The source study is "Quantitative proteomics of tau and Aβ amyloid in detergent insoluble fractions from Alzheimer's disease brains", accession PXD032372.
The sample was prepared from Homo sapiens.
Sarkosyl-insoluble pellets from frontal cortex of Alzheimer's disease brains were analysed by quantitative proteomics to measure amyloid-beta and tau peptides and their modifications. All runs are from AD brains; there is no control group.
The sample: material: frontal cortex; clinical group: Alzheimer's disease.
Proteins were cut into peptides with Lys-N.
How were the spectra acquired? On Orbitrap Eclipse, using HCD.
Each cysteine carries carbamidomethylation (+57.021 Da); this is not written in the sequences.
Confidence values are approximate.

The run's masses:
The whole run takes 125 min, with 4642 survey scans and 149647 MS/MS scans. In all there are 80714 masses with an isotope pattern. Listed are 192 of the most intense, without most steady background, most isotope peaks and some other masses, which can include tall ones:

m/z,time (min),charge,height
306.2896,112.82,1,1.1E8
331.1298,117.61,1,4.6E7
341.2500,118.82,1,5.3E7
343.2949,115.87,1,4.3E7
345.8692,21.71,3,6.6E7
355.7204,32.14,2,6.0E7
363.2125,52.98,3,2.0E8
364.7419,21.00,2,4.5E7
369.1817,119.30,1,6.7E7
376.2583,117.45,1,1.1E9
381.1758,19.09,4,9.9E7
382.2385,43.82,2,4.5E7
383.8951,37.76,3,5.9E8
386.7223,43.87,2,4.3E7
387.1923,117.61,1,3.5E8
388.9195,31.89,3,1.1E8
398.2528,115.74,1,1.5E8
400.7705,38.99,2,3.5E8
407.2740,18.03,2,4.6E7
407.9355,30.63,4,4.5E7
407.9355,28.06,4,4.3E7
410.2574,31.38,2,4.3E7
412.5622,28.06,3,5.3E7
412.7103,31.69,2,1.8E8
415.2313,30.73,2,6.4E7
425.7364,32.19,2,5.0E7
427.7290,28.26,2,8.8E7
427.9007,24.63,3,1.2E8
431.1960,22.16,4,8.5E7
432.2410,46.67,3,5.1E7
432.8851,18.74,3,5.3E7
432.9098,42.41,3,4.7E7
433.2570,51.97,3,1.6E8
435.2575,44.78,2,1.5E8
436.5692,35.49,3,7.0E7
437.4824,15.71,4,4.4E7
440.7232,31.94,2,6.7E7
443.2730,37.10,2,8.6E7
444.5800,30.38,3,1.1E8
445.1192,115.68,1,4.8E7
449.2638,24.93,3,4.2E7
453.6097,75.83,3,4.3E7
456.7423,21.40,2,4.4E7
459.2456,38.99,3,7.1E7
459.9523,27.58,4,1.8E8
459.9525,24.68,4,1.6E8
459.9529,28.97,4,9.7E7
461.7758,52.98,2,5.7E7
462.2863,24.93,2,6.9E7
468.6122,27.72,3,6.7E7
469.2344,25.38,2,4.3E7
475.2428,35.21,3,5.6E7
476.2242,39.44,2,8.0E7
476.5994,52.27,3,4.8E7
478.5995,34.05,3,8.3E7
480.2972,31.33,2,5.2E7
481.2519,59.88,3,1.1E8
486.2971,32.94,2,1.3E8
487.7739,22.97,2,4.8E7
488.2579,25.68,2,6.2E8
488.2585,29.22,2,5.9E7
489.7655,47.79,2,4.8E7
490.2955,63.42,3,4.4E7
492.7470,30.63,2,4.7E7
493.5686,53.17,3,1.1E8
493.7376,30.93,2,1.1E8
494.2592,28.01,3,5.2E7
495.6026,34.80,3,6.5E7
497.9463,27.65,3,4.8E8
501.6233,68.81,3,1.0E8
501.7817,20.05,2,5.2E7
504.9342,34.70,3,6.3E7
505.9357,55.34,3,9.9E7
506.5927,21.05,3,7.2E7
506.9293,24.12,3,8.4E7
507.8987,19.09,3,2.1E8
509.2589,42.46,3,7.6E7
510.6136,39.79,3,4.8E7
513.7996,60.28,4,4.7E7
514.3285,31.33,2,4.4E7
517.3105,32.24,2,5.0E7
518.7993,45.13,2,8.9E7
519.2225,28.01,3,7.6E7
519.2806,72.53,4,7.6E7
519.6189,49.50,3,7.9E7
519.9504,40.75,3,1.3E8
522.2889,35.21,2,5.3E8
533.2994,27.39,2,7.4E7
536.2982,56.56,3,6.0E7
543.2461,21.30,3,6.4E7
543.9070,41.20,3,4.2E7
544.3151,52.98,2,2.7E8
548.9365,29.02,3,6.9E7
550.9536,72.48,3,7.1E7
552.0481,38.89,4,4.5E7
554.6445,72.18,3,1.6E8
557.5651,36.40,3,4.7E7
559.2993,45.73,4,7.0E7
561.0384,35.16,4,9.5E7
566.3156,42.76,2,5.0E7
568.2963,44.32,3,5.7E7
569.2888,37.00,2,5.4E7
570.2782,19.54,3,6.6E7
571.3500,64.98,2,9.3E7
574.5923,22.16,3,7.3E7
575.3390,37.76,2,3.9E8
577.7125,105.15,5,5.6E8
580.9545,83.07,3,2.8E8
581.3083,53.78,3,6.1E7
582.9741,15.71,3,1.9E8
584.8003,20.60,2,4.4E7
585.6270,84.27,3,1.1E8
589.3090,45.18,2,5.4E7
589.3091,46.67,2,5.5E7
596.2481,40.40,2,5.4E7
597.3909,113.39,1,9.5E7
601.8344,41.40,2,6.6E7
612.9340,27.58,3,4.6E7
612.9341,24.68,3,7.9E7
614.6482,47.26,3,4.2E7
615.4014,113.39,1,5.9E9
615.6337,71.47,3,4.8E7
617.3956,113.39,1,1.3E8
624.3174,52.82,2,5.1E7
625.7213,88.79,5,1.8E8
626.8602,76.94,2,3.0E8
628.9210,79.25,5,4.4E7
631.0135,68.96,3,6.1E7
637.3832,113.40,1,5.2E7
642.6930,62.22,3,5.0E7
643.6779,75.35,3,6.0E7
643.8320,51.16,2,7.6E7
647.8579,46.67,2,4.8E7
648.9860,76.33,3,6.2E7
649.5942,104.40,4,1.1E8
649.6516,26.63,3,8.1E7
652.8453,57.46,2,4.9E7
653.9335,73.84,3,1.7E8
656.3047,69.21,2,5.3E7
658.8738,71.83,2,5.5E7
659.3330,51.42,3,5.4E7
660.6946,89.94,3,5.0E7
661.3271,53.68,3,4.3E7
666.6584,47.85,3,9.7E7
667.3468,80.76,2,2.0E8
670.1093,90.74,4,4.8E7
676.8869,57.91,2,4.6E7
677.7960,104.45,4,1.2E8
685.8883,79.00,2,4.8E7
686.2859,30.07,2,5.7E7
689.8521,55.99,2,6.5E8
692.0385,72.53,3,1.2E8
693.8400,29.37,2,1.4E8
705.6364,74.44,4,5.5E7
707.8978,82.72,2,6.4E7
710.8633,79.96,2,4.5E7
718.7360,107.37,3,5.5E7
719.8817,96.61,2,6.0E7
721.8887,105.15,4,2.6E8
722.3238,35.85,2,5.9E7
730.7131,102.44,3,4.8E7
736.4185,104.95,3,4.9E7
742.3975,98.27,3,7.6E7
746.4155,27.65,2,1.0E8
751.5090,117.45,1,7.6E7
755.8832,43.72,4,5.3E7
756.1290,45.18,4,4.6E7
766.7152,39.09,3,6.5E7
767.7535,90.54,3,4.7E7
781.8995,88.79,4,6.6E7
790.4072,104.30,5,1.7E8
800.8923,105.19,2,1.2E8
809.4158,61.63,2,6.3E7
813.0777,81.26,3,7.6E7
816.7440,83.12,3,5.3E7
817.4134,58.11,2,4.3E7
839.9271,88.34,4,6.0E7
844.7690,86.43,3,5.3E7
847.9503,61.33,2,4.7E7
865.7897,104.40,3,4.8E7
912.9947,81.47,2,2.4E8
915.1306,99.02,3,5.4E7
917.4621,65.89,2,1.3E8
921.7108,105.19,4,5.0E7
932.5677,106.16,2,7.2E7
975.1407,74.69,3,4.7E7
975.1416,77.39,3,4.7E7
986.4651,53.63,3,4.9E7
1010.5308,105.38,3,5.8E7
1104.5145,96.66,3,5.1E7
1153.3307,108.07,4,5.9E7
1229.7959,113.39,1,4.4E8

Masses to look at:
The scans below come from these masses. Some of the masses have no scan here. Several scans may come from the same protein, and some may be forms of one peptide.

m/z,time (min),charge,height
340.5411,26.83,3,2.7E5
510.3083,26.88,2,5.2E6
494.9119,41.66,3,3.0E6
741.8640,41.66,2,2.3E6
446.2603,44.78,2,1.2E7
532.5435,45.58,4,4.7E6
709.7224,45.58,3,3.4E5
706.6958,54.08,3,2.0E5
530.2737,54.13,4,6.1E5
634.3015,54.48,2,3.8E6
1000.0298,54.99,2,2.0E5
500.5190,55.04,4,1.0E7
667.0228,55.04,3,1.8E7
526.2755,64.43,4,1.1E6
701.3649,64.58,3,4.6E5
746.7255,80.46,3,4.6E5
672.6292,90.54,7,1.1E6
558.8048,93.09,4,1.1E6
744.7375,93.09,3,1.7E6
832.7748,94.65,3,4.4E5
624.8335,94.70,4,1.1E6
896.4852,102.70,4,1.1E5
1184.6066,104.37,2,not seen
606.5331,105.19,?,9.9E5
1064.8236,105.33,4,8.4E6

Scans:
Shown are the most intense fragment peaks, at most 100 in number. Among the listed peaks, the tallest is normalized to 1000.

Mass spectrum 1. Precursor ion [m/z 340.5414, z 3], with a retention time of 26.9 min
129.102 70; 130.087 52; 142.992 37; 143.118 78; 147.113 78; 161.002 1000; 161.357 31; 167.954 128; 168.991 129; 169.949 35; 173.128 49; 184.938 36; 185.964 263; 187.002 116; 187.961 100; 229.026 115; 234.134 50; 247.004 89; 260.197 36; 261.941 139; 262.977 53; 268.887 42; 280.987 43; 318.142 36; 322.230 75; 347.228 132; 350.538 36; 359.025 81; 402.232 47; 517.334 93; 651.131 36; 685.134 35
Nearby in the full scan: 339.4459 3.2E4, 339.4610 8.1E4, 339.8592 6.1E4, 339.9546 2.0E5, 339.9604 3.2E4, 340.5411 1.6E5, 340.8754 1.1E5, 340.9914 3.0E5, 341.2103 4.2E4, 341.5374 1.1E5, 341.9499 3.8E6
Fragment annotation:
y1-H2O+ 129.102
y1-NH3+ 130.087
y1+ 147.113
y2+ 260.197
y3+ 347.228
b4+ 402.232
y5+ 517.334
Peptide matches:
1. KVSSTGLSLK: 90%

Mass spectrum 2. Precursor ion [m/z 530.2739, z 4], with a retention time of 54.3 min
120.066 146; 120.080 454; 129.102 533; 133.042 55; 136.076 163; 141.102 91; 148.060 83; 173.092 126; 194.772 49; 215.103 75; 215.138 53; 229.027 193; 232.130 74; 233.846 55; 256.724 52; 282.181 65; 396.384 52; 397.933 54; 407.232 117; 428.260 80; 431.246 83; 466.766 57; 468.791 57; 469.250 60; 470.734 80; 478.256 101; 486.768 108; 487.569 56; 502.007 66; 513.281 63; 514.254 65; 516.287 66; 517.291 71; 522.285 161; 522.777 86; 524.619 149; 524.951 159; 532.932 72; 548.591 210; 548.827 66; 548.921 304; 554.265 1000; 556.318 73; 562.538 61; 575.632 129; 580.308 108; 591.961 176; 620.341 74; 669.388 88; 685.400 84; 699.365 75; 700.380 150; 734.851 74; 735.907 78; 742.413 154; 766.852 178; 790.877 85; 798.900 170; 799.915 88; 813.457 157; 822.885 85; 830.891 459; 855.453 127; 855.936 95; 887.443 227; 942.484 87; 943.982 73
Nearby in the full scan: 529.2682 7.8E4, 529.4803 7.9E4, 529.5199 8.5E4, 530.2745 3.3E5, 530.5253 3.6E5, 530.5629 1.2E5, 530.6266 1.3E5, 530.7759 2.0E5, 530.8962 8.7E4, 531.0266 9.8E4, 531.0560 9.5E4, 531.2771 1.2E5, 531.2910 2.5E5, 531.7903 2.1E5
Fragment annotation:
imm. Y 136.076
b3++ 173.092
y2-NH3+ 215.103
y2+ 232.130
b13+++ 554.265
b14+++ 591.961
y11++ 700.380
b13++ 830.891
b14++ 887.443
b15++ 943.982
Peptide matches:
1. KSEM[Oxidation]ARHLREYQDLLNV: 90%

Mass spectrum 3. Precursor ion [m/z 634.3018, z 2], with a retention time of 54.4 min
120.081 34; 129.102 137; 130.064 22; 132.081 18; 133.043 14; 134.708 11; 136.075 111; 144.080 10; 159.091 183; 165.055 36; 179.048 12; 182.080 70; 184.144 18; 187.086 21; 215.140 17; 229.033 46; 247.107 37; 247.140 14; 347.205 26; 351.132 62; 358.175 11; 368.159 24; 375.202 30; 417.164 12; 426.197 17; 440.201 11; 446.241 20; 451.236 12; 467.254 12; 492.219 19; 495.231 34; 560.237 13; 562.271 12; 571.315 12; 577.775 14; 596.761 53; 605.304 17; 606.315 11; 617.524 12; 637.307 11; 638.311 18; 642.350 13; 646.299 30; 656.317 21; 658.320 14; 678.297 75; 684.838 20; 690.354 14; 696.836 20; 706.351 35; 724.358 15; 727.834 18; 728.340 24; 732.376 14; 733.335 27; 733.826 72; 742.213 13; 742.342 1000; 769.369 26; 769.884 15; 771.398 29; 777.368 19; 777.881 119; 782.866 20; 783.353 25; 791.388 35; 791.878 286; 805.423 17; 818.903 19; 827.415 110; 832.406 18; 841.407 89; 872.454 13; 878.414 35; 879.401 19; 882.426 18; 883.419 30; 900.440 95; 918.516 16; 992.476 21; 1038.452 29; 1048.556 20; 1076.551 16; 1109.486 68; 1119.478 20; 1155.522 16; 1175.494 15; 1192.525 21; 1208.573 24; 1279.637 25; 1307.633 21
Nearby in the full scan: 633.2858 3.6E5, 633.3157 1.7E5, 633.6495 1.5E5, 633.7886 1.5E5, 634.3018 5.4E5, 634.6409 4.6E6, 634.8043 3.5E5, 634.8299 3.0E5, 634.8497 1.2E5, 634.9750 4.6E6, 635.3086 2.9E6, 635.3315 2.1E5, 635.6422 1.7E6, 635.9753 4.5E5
Fragment annotation:
imm. Y 136.075
imm. W 159.091
y1+ 182.080
y2+ 368.159
b4-NH3+ 467.254
b5+ 571.315
b6+ 642.350
b7+ 771.398
b8-H2O+ 882.426
b8-NH3+ 883.419
b8+ 900.440
Peptide matches:
1. KNLQSAEEWY: 90%

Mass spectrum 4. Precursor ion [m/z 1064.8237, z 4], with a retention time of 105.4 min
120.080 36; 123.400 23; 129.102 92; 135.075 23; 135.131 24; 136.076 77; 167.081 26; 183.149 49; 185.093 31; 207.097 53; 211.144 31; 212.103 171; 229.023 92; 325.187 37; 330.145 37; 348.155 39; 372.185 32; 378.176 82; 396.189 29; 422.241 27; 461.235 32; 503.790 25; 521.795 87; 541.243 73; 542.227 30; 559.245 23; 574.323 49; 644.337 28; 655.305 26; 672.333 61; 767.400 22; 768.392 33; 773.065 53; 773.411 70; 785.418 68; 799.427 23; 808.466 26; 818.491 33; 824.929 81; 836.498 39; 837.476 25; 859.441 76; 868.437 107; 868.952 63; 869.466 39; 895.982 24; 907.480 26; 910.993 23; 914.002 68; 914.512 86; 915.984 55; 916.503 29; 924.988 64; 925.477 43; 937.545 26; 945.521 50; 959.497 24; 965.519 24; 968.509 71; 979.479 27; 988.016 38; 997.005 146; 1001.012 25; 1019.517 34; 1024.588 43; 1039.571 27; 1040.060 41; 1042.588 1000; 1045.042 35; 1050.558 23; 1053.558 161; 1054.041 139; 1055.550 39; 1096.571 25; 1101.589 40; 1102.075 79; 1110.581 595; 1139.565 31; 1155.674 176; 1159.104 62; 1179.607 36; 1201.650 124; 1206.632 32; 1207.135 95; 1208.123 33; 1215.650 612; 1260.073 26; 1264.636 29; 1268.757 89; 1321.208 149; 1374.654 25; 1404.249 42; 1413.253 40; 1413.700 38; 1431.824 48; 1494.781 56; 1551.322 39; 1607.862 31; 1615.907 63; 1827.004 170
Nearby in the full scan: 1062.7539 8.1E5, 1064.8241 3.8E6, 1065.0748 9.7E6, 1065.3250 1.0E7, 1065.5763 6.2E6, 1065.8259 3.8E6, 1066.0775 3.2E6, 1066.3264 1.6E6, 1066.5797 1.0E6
Fragment annotation:
imm. F 120.080
imm. Y 136.076
internal-PS-H2O 167.081
internal-PL-CO 183.149
internal-PS 185.093
y2+ 207.097
internal-PL 211.144
internal-NP 212.103
internal-LNP 325.187
internal-PSY-H2O 330.145
internal-PSY 348.155
internal-SGLN 372.185
internal-PNPS 396.189
internal-NPLP 422.241
y10++ 521.795
internal-PSYLL 574.323
internal-PNPSYL 672.333
b14++ 768.392
b22+++ 773.065
b7+ 799.427
y15++ 808.466
b15++ 824.929
b16-H2O++ 859.441
b16++ 868.437
y17++ 914.002
b17-H2O++ 915.984
b17++ 924.988
y9+ 945.521
b18-H2O++ 959.497
b18++ 968.509
b19-H2O++ 988.016
b19++ 997.005
y10-H2O+ 1024.588
y10+ 1042.588
b20-NH3++ 1045.042
b20++ 1053.558
b21-H2O++ 1101.589
b21-NH3++ 1102.075
b21++ 1110.581
y11+ 1155.674
b22++ 1159.104
b23-H2O++ 1206.632
b23-NH3++ 1207.135
b23++ 1215.650
y12+ 1268.757
b25++ 1321.208
b27-H2O++ 1404.249
b27++ 1413.253
y13+ 1431.824
b28++ 1494.781
b29++ 1551.322
b30++ 1607.862
y15+ 1615.907
y17+ 1827.004
Peptide matches:
1. KLLEGEETRFSTSGLSISGLNPLPNPSYLLPPRILSATTS: 90%

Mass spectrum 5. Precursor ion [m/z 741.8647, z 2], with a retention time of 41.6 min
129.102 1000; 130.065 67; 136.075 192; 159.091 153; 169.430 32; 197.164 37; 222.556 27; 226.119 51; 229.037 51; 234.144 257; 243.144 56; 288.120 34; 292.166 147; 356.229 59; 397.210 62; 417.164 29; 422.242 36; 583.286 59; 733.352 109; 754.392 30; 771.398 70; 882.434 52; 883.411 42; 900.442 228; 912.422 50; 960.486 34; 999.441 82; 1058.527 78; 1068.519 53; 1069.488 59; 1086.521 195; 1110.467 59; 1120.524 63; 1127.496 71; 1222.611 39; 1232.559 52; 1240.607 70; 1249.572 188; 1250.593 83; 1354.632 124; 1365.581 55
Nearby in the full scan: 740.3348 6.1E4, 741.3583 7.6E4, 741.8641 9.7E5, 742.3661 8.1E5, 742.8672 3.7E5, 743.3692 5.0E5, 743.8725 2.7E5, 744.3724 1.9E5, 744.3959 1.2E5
Relative to scan 3, this peptide measures about 215.13 Da heavier. Recurring here: scan 3's b7+ and b8+. Shifted by that mass: that scan's y1+ to 397.210 (y3+ here), y2+ to 583.286 (y4+ here).
Fragment annotation:
imm. Y 136.075
imm. W 159.091
b2-NH3+ 226.119
y2+ 234.144
b2+ 243.144
internal-SAE 288.120
internal-YK 292.166
b3+ 356.229
y3+ 397.210
internal-SAEE 417.164
y4+ 583.286
precursor-NH3++ 733.352
b7+ 771.398
b8-H2O+ 882.434
b8-NH3+ 883.411
b8+ 900.442
y8+ 999.441
a9+ 1058.527
b9-H2O+ 1068.519
b9-NH3+ 1069.488
b9+ 1086.521
y9-NH3+ 1110.467
y9+ 1127.496
b10-NH3+ 1232.559
b10+ 1249.572
y11+ 1354.632
Peptide matches:
1. KNLQSAEEWYKS: 99%

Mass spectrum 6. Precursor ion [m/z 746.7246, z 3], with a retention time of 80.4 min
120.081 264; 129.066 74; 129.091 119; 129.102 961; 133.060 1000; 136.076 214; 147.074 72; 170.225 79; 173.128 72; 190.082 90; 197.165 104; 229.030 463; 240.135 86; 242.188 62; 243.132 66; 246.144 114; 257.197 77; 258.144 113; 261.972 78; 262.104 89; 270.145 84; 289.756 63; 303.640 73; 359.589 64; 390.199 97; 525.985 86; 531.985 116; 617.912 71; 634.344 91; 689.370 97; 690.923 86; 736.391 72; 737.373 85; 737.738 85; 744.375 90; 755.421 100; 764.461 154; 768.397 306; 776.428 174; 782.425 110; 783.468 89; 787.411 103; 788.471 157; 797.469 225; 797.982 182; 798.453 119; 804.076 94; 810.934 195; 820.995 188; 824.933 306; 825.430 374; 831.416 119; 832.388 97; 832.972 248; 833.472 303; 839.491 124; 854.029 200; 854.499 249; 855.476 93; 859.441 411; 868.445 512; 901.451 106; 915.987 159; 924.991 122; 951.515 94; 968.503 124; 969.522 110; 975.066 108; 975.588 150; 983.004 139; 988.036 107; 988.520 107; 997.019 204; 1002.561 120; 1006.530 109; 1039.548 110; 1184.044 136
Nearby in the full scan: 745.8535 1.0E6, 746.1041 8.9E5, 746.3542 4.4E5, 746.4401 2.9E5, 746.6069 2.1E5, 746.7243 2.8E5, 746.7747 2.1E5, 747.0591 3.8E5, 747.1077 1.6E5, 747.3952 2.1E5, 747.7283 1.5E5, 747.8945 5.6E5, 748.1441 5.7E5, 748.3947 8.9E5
Relative to scan 4, the neutral mass is about 2018.11 Da lighter. Recurring here: scan 4's b14++, b15++, b16++, b17++, b18++ and b19++.
Fragment annotation:
imm. F 120.081
y1+ 133.060
internal-SGL-H2O 240.135
b2+ 242.188
y2+ 246.144
internal-SGL 258.144
y4+ 390.199
b14++ 768.397
b15++ 824.933
b15++ isotope 825.430
b16-H2O++ 859.441
b16++ 868.445
b17-H2O++ 915.987
b17++ 924.991
b18++ 968.503
b19-NH3++ 988.520
b19++ 997.019
b9-NH3+ 1039.548
Peptide matches:
1. KLLEGEETRFSTSGLSISGLN: 90%

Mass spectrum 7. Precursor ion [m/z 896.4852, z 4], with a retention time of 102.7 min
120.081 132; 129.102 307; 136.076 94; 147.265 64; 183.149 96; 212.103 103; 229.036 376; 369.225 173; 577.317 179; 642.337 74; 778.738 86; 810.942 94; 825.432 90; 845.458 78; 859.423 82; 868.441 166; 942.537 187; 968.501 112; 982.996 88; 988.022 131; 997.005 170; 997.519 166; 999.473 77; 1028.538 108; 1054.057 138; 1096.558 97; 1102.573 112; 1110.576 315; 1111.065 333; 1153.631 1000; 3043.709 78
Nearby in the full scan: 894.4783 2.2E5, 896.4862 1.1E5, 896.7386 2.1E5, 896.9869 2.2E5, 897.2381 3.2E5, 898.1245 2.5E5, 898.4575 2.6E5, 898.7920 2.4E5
Compared with scan 4, this peptide measures about 673.35 Da lighter. Recurring here: scan 4's b16++, b18++, b19++ and b21++. Moved by the same mass, divided by the ion's charge: scan 4's y10+ to 369.225 (y3+ here), y15+ to 942.537 (y8+ here), y17+ to 1153.631 (y10+ here), y17++ to 577.317 (y10++ here).
Fragment annotation:
imm. F 120.081
imm. Y 136.076
internal-NP 212.103
y3+ 369.225
y10++ 577.317
b16++ 868.441
y8+ 942.537
b18++ 968.501
b19++ 997.005
b21++ 1110.576
y10+ 1153.631
Peptide matches:
1. KLLEGEETRFSTSGLSISGLNPLPNPSYLLPPR: 60%

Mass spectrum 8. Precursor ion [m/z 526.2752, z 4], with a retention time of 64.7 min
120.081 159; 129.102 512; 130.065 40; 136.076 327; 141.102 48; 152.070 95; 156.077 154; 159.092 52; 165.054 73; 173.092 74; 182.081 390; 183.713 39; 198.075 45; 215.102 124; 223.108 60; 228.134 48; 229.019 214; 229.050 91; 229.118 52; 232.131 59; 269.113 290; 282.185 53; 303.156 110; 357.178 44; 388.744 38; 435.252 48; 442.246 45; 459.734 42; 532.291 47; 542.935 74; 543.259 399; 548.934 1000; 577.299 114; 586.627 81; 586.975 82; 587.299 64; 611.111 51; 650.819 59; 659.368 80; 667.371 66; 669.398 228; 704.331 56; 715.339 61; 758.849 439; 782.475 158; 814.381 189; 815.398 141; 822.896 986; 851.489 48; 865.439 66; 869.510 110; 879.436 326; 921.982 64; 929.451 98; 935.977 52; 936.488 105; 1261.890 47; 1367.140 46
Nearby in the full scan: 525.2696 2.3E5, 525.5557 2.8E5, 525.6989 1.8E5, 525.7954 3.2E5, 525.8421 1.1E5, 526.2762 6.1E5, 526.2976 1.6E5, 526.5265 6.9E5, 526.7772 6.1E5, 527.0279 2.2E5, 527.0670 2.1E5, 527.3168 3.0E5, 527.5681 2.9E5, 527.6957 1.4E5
Compared with scan 2, this peptide measures about 15.99 Da lighter. Recurring here: scan 2's b3++ and y2+. Shifted by that mass, divided by the ion's charge: that scan's b13++ to 822.896, b13+++ to 548.934, b14++ to 879.436, b14+++ to 586.627, b15++ to 935.977.
Fragment annotation:
imm. Y 136.076
b3++ 173.092
y2-NH3+ 215.102
y2+ 232.131
internal-QDL 357.178
b13+++ 548.934
b14+++ 586.627
b13-NH3++ 814.381
b13++ 822.896
b14++ 879.436
b15++ 935.977
Peptide matches:
1. KSEMARHLREYQDLLNV: 90%

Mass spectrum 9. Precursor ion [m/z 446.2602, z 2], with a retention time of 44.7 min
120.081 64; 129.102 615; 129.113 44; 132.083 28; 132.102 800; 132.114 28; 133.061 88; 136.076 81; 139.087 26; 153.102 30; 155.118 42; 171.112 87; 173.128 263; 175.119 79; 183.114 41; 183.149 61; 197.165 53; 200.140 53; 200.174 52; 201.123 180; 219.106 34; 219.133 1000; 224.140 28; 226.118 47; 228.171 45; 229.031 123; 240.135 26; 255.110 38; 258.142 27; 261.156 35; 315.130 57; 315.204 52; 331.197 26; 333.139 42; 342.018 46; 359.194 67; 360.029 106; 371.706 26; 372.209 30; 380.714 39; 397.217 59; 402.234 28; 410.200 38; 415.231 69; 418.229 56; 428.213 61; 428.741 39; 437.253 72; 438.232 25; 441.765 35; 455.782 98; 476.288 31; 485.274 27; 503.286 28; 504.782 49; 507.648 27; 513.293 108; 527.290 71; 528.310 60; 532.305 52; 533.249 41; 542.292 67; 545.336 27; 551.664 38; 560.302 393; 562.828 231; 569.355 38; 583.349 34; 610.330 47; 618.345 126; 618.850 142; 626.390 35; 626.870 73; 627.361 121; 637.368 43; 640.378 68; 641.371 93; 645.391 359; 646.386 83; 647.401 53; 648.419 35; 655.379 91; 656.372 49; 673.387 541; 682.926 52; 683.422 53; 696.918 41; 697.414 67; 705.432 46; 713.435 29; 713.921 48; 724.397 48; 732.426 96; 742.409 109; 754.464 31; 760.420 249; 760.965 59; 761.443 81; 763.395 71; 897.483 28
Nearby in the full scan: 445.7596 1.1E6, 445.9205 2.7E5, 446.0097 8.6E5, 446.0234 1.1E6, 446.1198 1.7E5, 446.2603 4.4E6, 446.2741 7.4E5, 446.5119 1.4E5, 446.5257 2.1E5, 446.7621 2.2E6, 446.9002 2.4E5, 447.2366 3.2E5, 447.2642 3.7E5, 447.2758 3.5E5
Compared with scan 1, the neutral mass is about 128.10 Da lighter. Recurring here: that scan's b4+. Shifted by that mass: scan 1's y2+ to 132.102 (y1+ here), y3+ to 219.133 (y2+ here).
Fragment annotation:
y1+ 132.102
internal-GL 171.112
a2+ 200.174
y2-H2O+ 201.123
y2+ 219.133
b2+ 228.171
b3+ 315.204
internal-SSTG 333.139
internal-STGL 359.194
b8-H2O++ 371.706
b8++ 380.714
b4+ 402.234
precursor-H2O++ 437.253
b5-H2O+ 485.274
b5+ 503.286
a6+ 532.305
b6-H2O+ 542.292
b6+ 560.302
a7+ 645.391
b7-H2O+ 655.379
b7+ 673.387
a8+ 732.426
b8-H2O+ 742.409
b8+ 760.420
Peptide matches:
1. KVSSTGLSL: 99%

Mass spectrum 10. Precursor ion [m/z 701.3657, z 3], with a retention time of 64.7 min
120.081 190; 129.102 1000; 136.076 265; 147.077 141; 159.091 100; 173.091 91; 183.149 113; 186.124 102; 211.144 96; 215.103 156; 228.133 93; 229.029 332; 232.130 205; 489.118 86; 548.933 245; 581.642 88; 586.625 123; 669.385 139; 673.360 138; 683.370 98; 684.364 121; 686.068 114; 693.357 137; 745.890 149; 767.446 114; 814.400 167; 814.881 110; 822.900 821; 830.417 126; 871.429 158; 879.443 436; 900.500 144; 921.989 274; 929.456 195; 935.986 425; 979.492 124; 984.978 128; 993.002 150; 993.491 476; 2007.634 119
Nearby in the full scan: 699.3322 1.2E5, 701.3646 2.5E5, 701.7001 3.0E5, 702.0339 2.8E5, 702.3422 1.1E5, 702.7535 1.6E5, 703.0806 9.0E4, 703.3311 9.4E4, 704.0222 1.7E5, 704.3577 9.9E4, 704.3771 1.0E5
Same neutral mass as scan 8, in a different charge state and at about the same time. The peaks in common include that scan's b3++, b13++, b14++, b15++ and y2+.
Fragment annotation:
imm. Y 136.076
b3++ 173.091
y2-NH3+ 215.103
internal-LN 228.133
y2+ 232.130
y6-H2O+ 683.370
b13++ 822.900
b14++ 879.443
b15++ 935.986
b16++ 993.002
y8+ 993.491
Peptide matches:
1. KSEMARHLREYQDLLNV: 90%

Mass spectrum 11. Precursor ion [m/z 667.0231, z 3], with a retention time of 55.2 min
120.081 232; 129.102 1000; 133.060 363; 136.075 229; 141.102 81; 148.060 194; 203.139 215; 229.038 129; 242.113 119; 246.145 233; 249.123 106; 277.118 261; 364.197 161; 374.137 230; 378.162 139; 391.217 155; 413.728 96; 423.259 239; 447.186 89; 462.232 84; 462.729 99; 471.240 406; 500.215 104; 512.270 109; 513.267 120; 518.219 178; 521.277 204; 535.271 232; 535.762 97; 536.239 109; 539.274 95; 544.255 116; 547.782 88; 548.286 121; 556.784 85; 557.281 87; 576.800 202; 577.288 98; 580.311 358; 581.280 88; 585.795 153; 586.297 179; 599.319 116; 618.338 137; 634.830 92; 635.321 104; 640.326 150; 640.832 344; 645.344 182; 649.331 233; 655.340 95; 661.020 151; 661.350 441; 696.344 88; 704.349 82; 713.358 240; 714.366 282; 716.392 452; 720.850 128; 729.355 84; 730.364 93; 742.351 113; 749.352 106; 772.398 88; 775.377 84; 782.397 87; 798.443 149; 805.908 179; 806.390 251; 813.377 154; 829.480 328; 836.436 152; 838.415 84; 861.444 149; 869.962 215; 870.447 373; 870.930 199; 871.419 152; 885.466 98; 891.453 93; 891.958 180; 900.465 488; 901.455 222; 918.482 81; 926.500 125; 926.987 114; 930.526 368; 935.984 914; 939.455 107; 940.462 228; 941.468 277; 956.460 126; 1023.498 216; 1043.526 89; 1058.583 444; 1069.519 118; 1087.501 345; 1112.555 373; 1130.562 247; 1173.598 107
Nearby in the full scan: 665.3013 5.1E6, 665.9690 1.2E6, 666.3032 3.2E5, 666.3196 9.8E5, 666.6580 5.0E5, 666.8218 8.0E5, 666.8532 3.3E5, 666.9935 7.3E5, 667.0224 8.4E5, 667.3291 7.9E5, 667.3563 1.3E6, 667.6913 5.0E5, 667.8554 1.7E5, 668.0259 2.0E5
Fragment annotation:
y1+ 148.060
b6++ 364.197
b7++ 413.728
b8-H2O++ 462.232
b8-NH3++ 462.729
b8++ 471.240
y10-NH3++ 521.277
b10++ 535.271
b11-H2O++ 576.800
b11-NH3++ 577.288
b11++ 585.795
b11++ isotope 586.297
y5+ 645.344
precursor-H2O+++ 661.020
precursor-NH3+++ 661.350
y6+ 716.392
y14++ 772.398
y7+ 829.480
y15++ 836.436
b16-NH3++ 861.444
b16++ 869.962
y16-H2O++ 891.453
y16-NH3++ 891.958
y16++ 900.465
b17++ 926.500
y17-H2O++ 926.987
y8+ 930.526
y17++ 935.984
b8+ 941.468
y10+ 1058.583
b10+ 1069.519
y11+ 1173.598
Peptide matches:
1. KAQQRDVDGATLARLDLE: 99%

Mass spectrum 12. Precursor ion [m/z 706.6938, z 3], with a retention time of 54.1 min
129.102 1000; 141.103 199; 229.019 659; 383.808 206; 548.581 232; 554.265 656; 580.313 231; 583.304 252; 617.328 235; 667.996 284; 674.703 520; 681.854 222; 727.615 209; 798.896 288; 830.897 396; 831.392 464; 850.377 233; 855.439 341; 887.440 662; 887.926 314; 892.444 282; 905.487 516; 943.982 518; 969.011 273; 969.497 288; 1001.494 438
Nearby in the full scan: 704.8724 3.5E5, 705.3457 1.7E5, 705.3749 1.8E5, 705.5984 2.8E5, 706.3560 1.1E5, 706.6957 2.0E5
Same neutral mass as scan 2, at another charge and at about the same time. The peaks in common include scan 2's b13++, b14++ and b15++.
Fragment annotation:
b13++ 830.897
b13++ isotope 831.392
b14++ 887.440
b15++ 943.982
b8+ 969.497
Peptide matches:
1. KSEM[Oxidation]ARHLREYQDLLNV: 90%

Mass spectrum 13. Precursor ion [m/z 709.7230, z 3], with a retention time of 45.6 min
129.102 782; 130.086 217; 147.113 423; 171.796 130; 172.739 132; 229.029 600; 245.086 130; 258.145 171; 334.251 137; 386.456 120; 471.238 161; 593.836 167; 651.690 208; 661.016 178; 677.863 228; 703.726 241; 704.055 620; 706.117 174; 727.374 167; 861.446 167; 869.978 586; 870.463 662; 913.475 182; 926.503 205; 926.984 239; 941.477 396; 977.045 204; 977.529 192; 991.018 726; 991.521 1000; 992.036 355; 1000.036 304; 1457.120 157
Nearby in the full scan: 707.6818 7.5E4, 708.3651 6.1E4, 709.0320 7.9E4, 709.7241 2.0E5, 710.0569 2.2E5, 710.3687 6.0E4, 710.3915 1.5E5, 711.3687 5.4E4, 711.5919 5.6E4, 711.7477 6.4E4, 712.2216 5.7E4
Compared with scan 11, this peptide measures about 128.10 Da heavier. The peaks in common include scan 11's b8+, b8++, b16++ and b17++. Moved by the same mass, divided by the ion's charge: scan 11's y17++ to 1000.036 (y18++ here).
Fragment annotation:
y1-H2O+ 129.102
y1-NH3+ 130.086
y1+ 147.113
y2-H2O+ 258.145
b8++ 471.238
y11++ 593.836
b13++ 677.863
precursor-H2O+++ 703.726
precursor-NH3+++ 704.055
b6+ 727.374
b16-NH3++ 861.446
b16++ 869.978
b17++ 926.503
b8+ 941.477
b18++ 991.018
y18-NH3++ 991.521
y18++ 1000.036
Peptide matches:
1. KAQQRDVDGATLARLDLEK: 90%

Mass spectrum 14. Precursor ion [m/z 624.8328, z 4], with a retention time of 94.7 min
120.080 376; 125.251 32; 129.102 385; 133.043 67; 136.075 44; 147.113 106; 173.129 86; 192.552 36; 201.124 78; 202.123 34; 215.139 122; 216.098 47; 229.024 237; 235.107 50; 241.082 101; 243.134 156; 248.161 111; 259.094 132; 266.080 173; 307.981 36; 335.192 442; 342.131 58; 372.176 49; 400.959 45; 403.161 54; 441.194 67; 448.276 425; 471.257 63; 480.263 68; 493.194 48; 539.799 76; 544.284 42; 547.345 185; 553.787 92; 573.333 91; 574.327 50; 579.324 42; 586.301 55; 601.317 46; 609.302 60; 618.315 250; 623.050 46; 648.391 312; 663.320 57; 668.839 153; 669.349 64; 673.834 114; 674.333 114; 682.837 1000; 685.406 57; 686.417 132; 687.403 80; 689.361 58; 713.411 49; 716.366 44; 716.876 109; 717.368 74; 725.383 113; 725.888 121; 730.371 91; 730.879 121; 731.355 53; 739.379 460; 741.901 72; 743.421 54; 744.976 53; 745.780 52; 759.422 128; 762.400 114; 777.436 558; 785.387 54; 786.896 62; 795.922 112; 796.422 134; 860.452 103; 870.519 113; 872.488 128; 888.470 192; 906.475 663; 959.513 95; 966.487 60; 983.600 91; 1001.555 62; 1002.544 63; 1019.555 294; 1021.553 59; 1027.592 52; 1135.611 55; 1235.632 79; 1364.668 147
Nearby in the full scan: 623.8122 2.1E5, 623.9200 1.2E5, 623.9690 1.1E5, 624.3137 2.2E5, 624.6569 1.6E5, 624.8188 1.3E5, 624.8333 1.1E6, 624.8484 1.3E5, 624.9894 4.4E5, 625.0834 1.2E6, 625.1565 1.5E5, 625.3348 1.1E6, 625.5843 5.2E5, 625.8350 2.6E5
Fragment annotation:
imm. F 120.080
b2++ 129.102
y1+ 147.113
internal-TV-CO 173.129
internal-TV 201.124
internal-EI-CO 215.139
internal-SQ 216.098
internal-SF 235.107
internal-EE-H2O 241.082
internal-EI 243.134
y2+ 248.161
internal-EE 259.094
y3+ 335.192
internal-EEI 372.176
y4+ 448.276
b9-H2O++ 471.257
b9++ 480.263
internal-ESFE 493.194
y5+ 547.345
b5+ 573.333
b11++ 618.315
y6+ 648.391
b12-H2O++ 673.834
b12-H2O++ isotope 674.333
b12++ 682.837
b6+ 686.417
b13-H2O++ 730.371
b13-H2O++ isotope 730.879
b13++ 739.379
y7-H2O+ 759.422
y7+ 777.436
b14++ 795.922
b14++ isotope 796.422
b8+ 872.488
y8-H2O+ 888.470
y8+ 906.475
b9+ 959.513
b17-H2O++ 966.487
y9-H2O+ 1001.555
y9+ 1019.555
b11+ 1235.632
b12+ 1364.668
Peptide matches:
1. KKTSQIGESFEEILEETVISTK: 99%

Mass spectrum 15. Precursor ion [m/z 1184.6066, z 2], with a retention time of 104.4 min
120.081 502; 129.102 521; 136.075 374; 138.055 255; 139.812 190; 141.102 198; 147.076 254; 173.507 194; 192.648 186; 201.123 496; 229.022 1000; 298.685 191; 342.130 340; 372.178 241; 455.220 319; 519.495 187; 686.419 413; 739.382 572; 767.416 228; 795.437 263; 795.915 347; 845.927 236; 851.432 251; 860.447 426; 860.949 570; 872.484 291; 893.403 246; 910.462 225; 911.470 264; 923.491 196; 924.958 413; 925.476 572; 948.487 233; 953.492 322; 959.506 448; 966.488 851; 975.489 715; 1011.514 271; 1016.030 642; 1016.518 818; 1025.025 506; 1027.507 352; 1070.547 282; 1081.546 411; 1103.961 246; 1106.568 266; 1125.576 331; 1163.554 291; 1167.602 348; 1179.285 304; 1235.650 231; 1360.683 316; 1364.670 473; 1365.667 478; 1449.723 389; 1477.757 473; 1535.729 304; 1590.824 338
Relative to scan 14, this peptide measures about 128.10 Da lighter. The peaks in common include that scan's b6+, b8+, b9+, b11+, b12+, b13++ and b14++.
Fragment annotation:
imm. F 120.081
internal-TV 201.123
internal-EEI 372.178
b6+ 686.419
b13++ 739.382
b14++ 795.915
b15-H2O++ 851.432
b15++ 860.447
b15++ isotope 860.949
b8+ 872.484
b16++ 924.958
b9+ 959.506
b17-H2O++ 966.488
b17++ 975.489
b18-H2O++ 1016.030
b18-NH3++ 1016.518
b18++ 1025.025
b19++ 1081.546
b10+ 1106.568
b11+ 1235.650
b12+ 1364.670
b12+ isotope 1365.667
b13+ 1477.757
b14+ 1590.824
Peptide matches:
1. KKTSQIGESFEEILEETVIST: 99%

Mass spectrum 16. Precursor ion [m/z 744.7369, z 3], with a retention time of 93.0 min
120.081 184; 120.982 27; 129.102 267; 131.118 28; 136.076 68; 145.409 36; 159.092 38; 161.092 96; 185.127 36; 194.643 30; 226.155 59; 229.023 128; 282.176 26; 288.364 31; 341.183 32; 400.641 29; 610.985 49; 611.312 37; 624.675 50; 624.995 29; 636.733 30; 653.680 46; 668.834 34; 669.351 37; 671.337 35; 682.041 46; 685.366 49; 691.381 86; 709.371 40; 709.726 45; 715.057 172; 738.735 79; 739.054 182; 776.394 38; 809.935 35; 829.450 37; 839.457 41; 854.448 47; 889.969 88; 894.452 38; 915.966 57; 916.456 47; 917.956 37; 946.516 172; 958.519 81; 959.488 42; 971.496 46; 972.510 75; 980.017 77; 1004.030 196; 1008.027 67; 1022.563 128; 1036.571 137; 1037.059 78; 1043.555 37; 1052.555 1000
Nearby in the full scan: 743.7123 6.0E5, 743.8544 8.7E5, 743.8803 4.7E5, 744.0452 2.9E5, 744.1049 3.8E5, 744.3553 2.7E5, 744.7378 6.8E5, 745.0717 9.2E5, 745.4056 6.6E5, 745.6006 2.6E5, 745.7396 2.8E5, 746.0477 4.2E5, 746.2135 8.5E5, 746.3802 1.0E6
Fragment annotation:
imm. Y 136.076
y2+ 161.092
internal-AL 185.127
b2+ 226.155
b3+ 341.183
precursor-H2O+++ 738.735
y15++ 839.457
y16++ 889.969
y17++ 946.516
b17++ 980.017
y18++ 1004.030
b18++ 1036.571
y19-H2O++ 1043.555
y19++ 1052.555
Peptide matches:
1. KPDLTSALREIRAQYESLAA: 90%

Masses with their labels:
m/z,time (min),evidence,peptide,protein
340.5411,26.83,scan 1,KVSSTGLSLK,INA
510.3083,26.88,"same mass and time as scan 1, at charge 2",KVSSTGLSLK,INA
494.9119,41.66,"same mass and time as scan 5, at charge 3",KNLQSAEEWYKS,INA
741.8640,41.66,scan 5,KNLQSAEEWYKS,INA
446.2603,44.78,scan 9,KVSSTGLSL,INA
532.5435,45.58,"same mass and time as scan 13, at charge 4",KAQQRDVDGATLARLDLEK,INA
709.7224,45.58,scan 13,KAQQRDVDGATLARLDLEK,INA
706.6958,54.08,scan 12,KSEM[Oxidation]ARHLREYQDLLNV,INA
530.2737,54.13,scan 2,KSEM[Oxidation]ARHLREYQDLLNV,INA
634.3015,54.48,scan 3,KNLQSAEEWY,INA
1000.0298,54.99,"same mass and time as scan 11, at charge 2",KAQQRDVDGATLARLDLE,INA
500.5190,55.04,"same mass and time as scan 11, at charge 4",KAQQRDVDGATLARLDLE,INA
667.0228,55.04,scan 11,KAQQRDVDGATLARLDLE,INA
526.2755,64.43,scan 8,KSEMARHLREYQDLLNV,INA
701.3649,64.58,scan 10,KSEMARHLREYQDLLNV,INA
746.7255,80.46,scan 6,KLLEGEETRFSTSGLSISGLN,INA
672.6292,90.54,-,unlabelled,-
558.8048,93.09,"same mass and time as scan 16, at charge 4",KPDLTSALREIRAQYESLAA,INA
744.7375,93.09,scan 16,KPDLTSALREIRAQYESLAA,INA
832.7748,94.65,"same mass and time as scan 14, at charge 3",KKTSQIGESFEEILEETVISTK,INA
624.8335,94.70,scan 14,KKTSQIGESFEEILEETVISTK,INA
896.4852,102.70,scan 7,KLLEGEETRFSTSGLSISGLNPLPNPSYLLPPR (uncertain),"INA, if the peptide is right"
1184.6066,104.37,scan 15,KKTSQIGESFEEILEETVIST,INA
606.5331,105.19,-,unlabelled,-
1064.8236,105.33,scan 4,KLLEGEETRFSTSGLSISGLNPLPNPSYLLPPRILSATTS,INA

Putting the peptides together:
- Scans 1, 2, 3, 4, 5, 6, 8, 9, 10, 11, 12, 13, 14, 15 and 16: 12 peptides of Alpha-internexin (INA, Q16352). These scans cover residues 197-215, 258-289, 369-385, 398-447 and 461-482 of its 499 residues. Scan 7 may belong here too.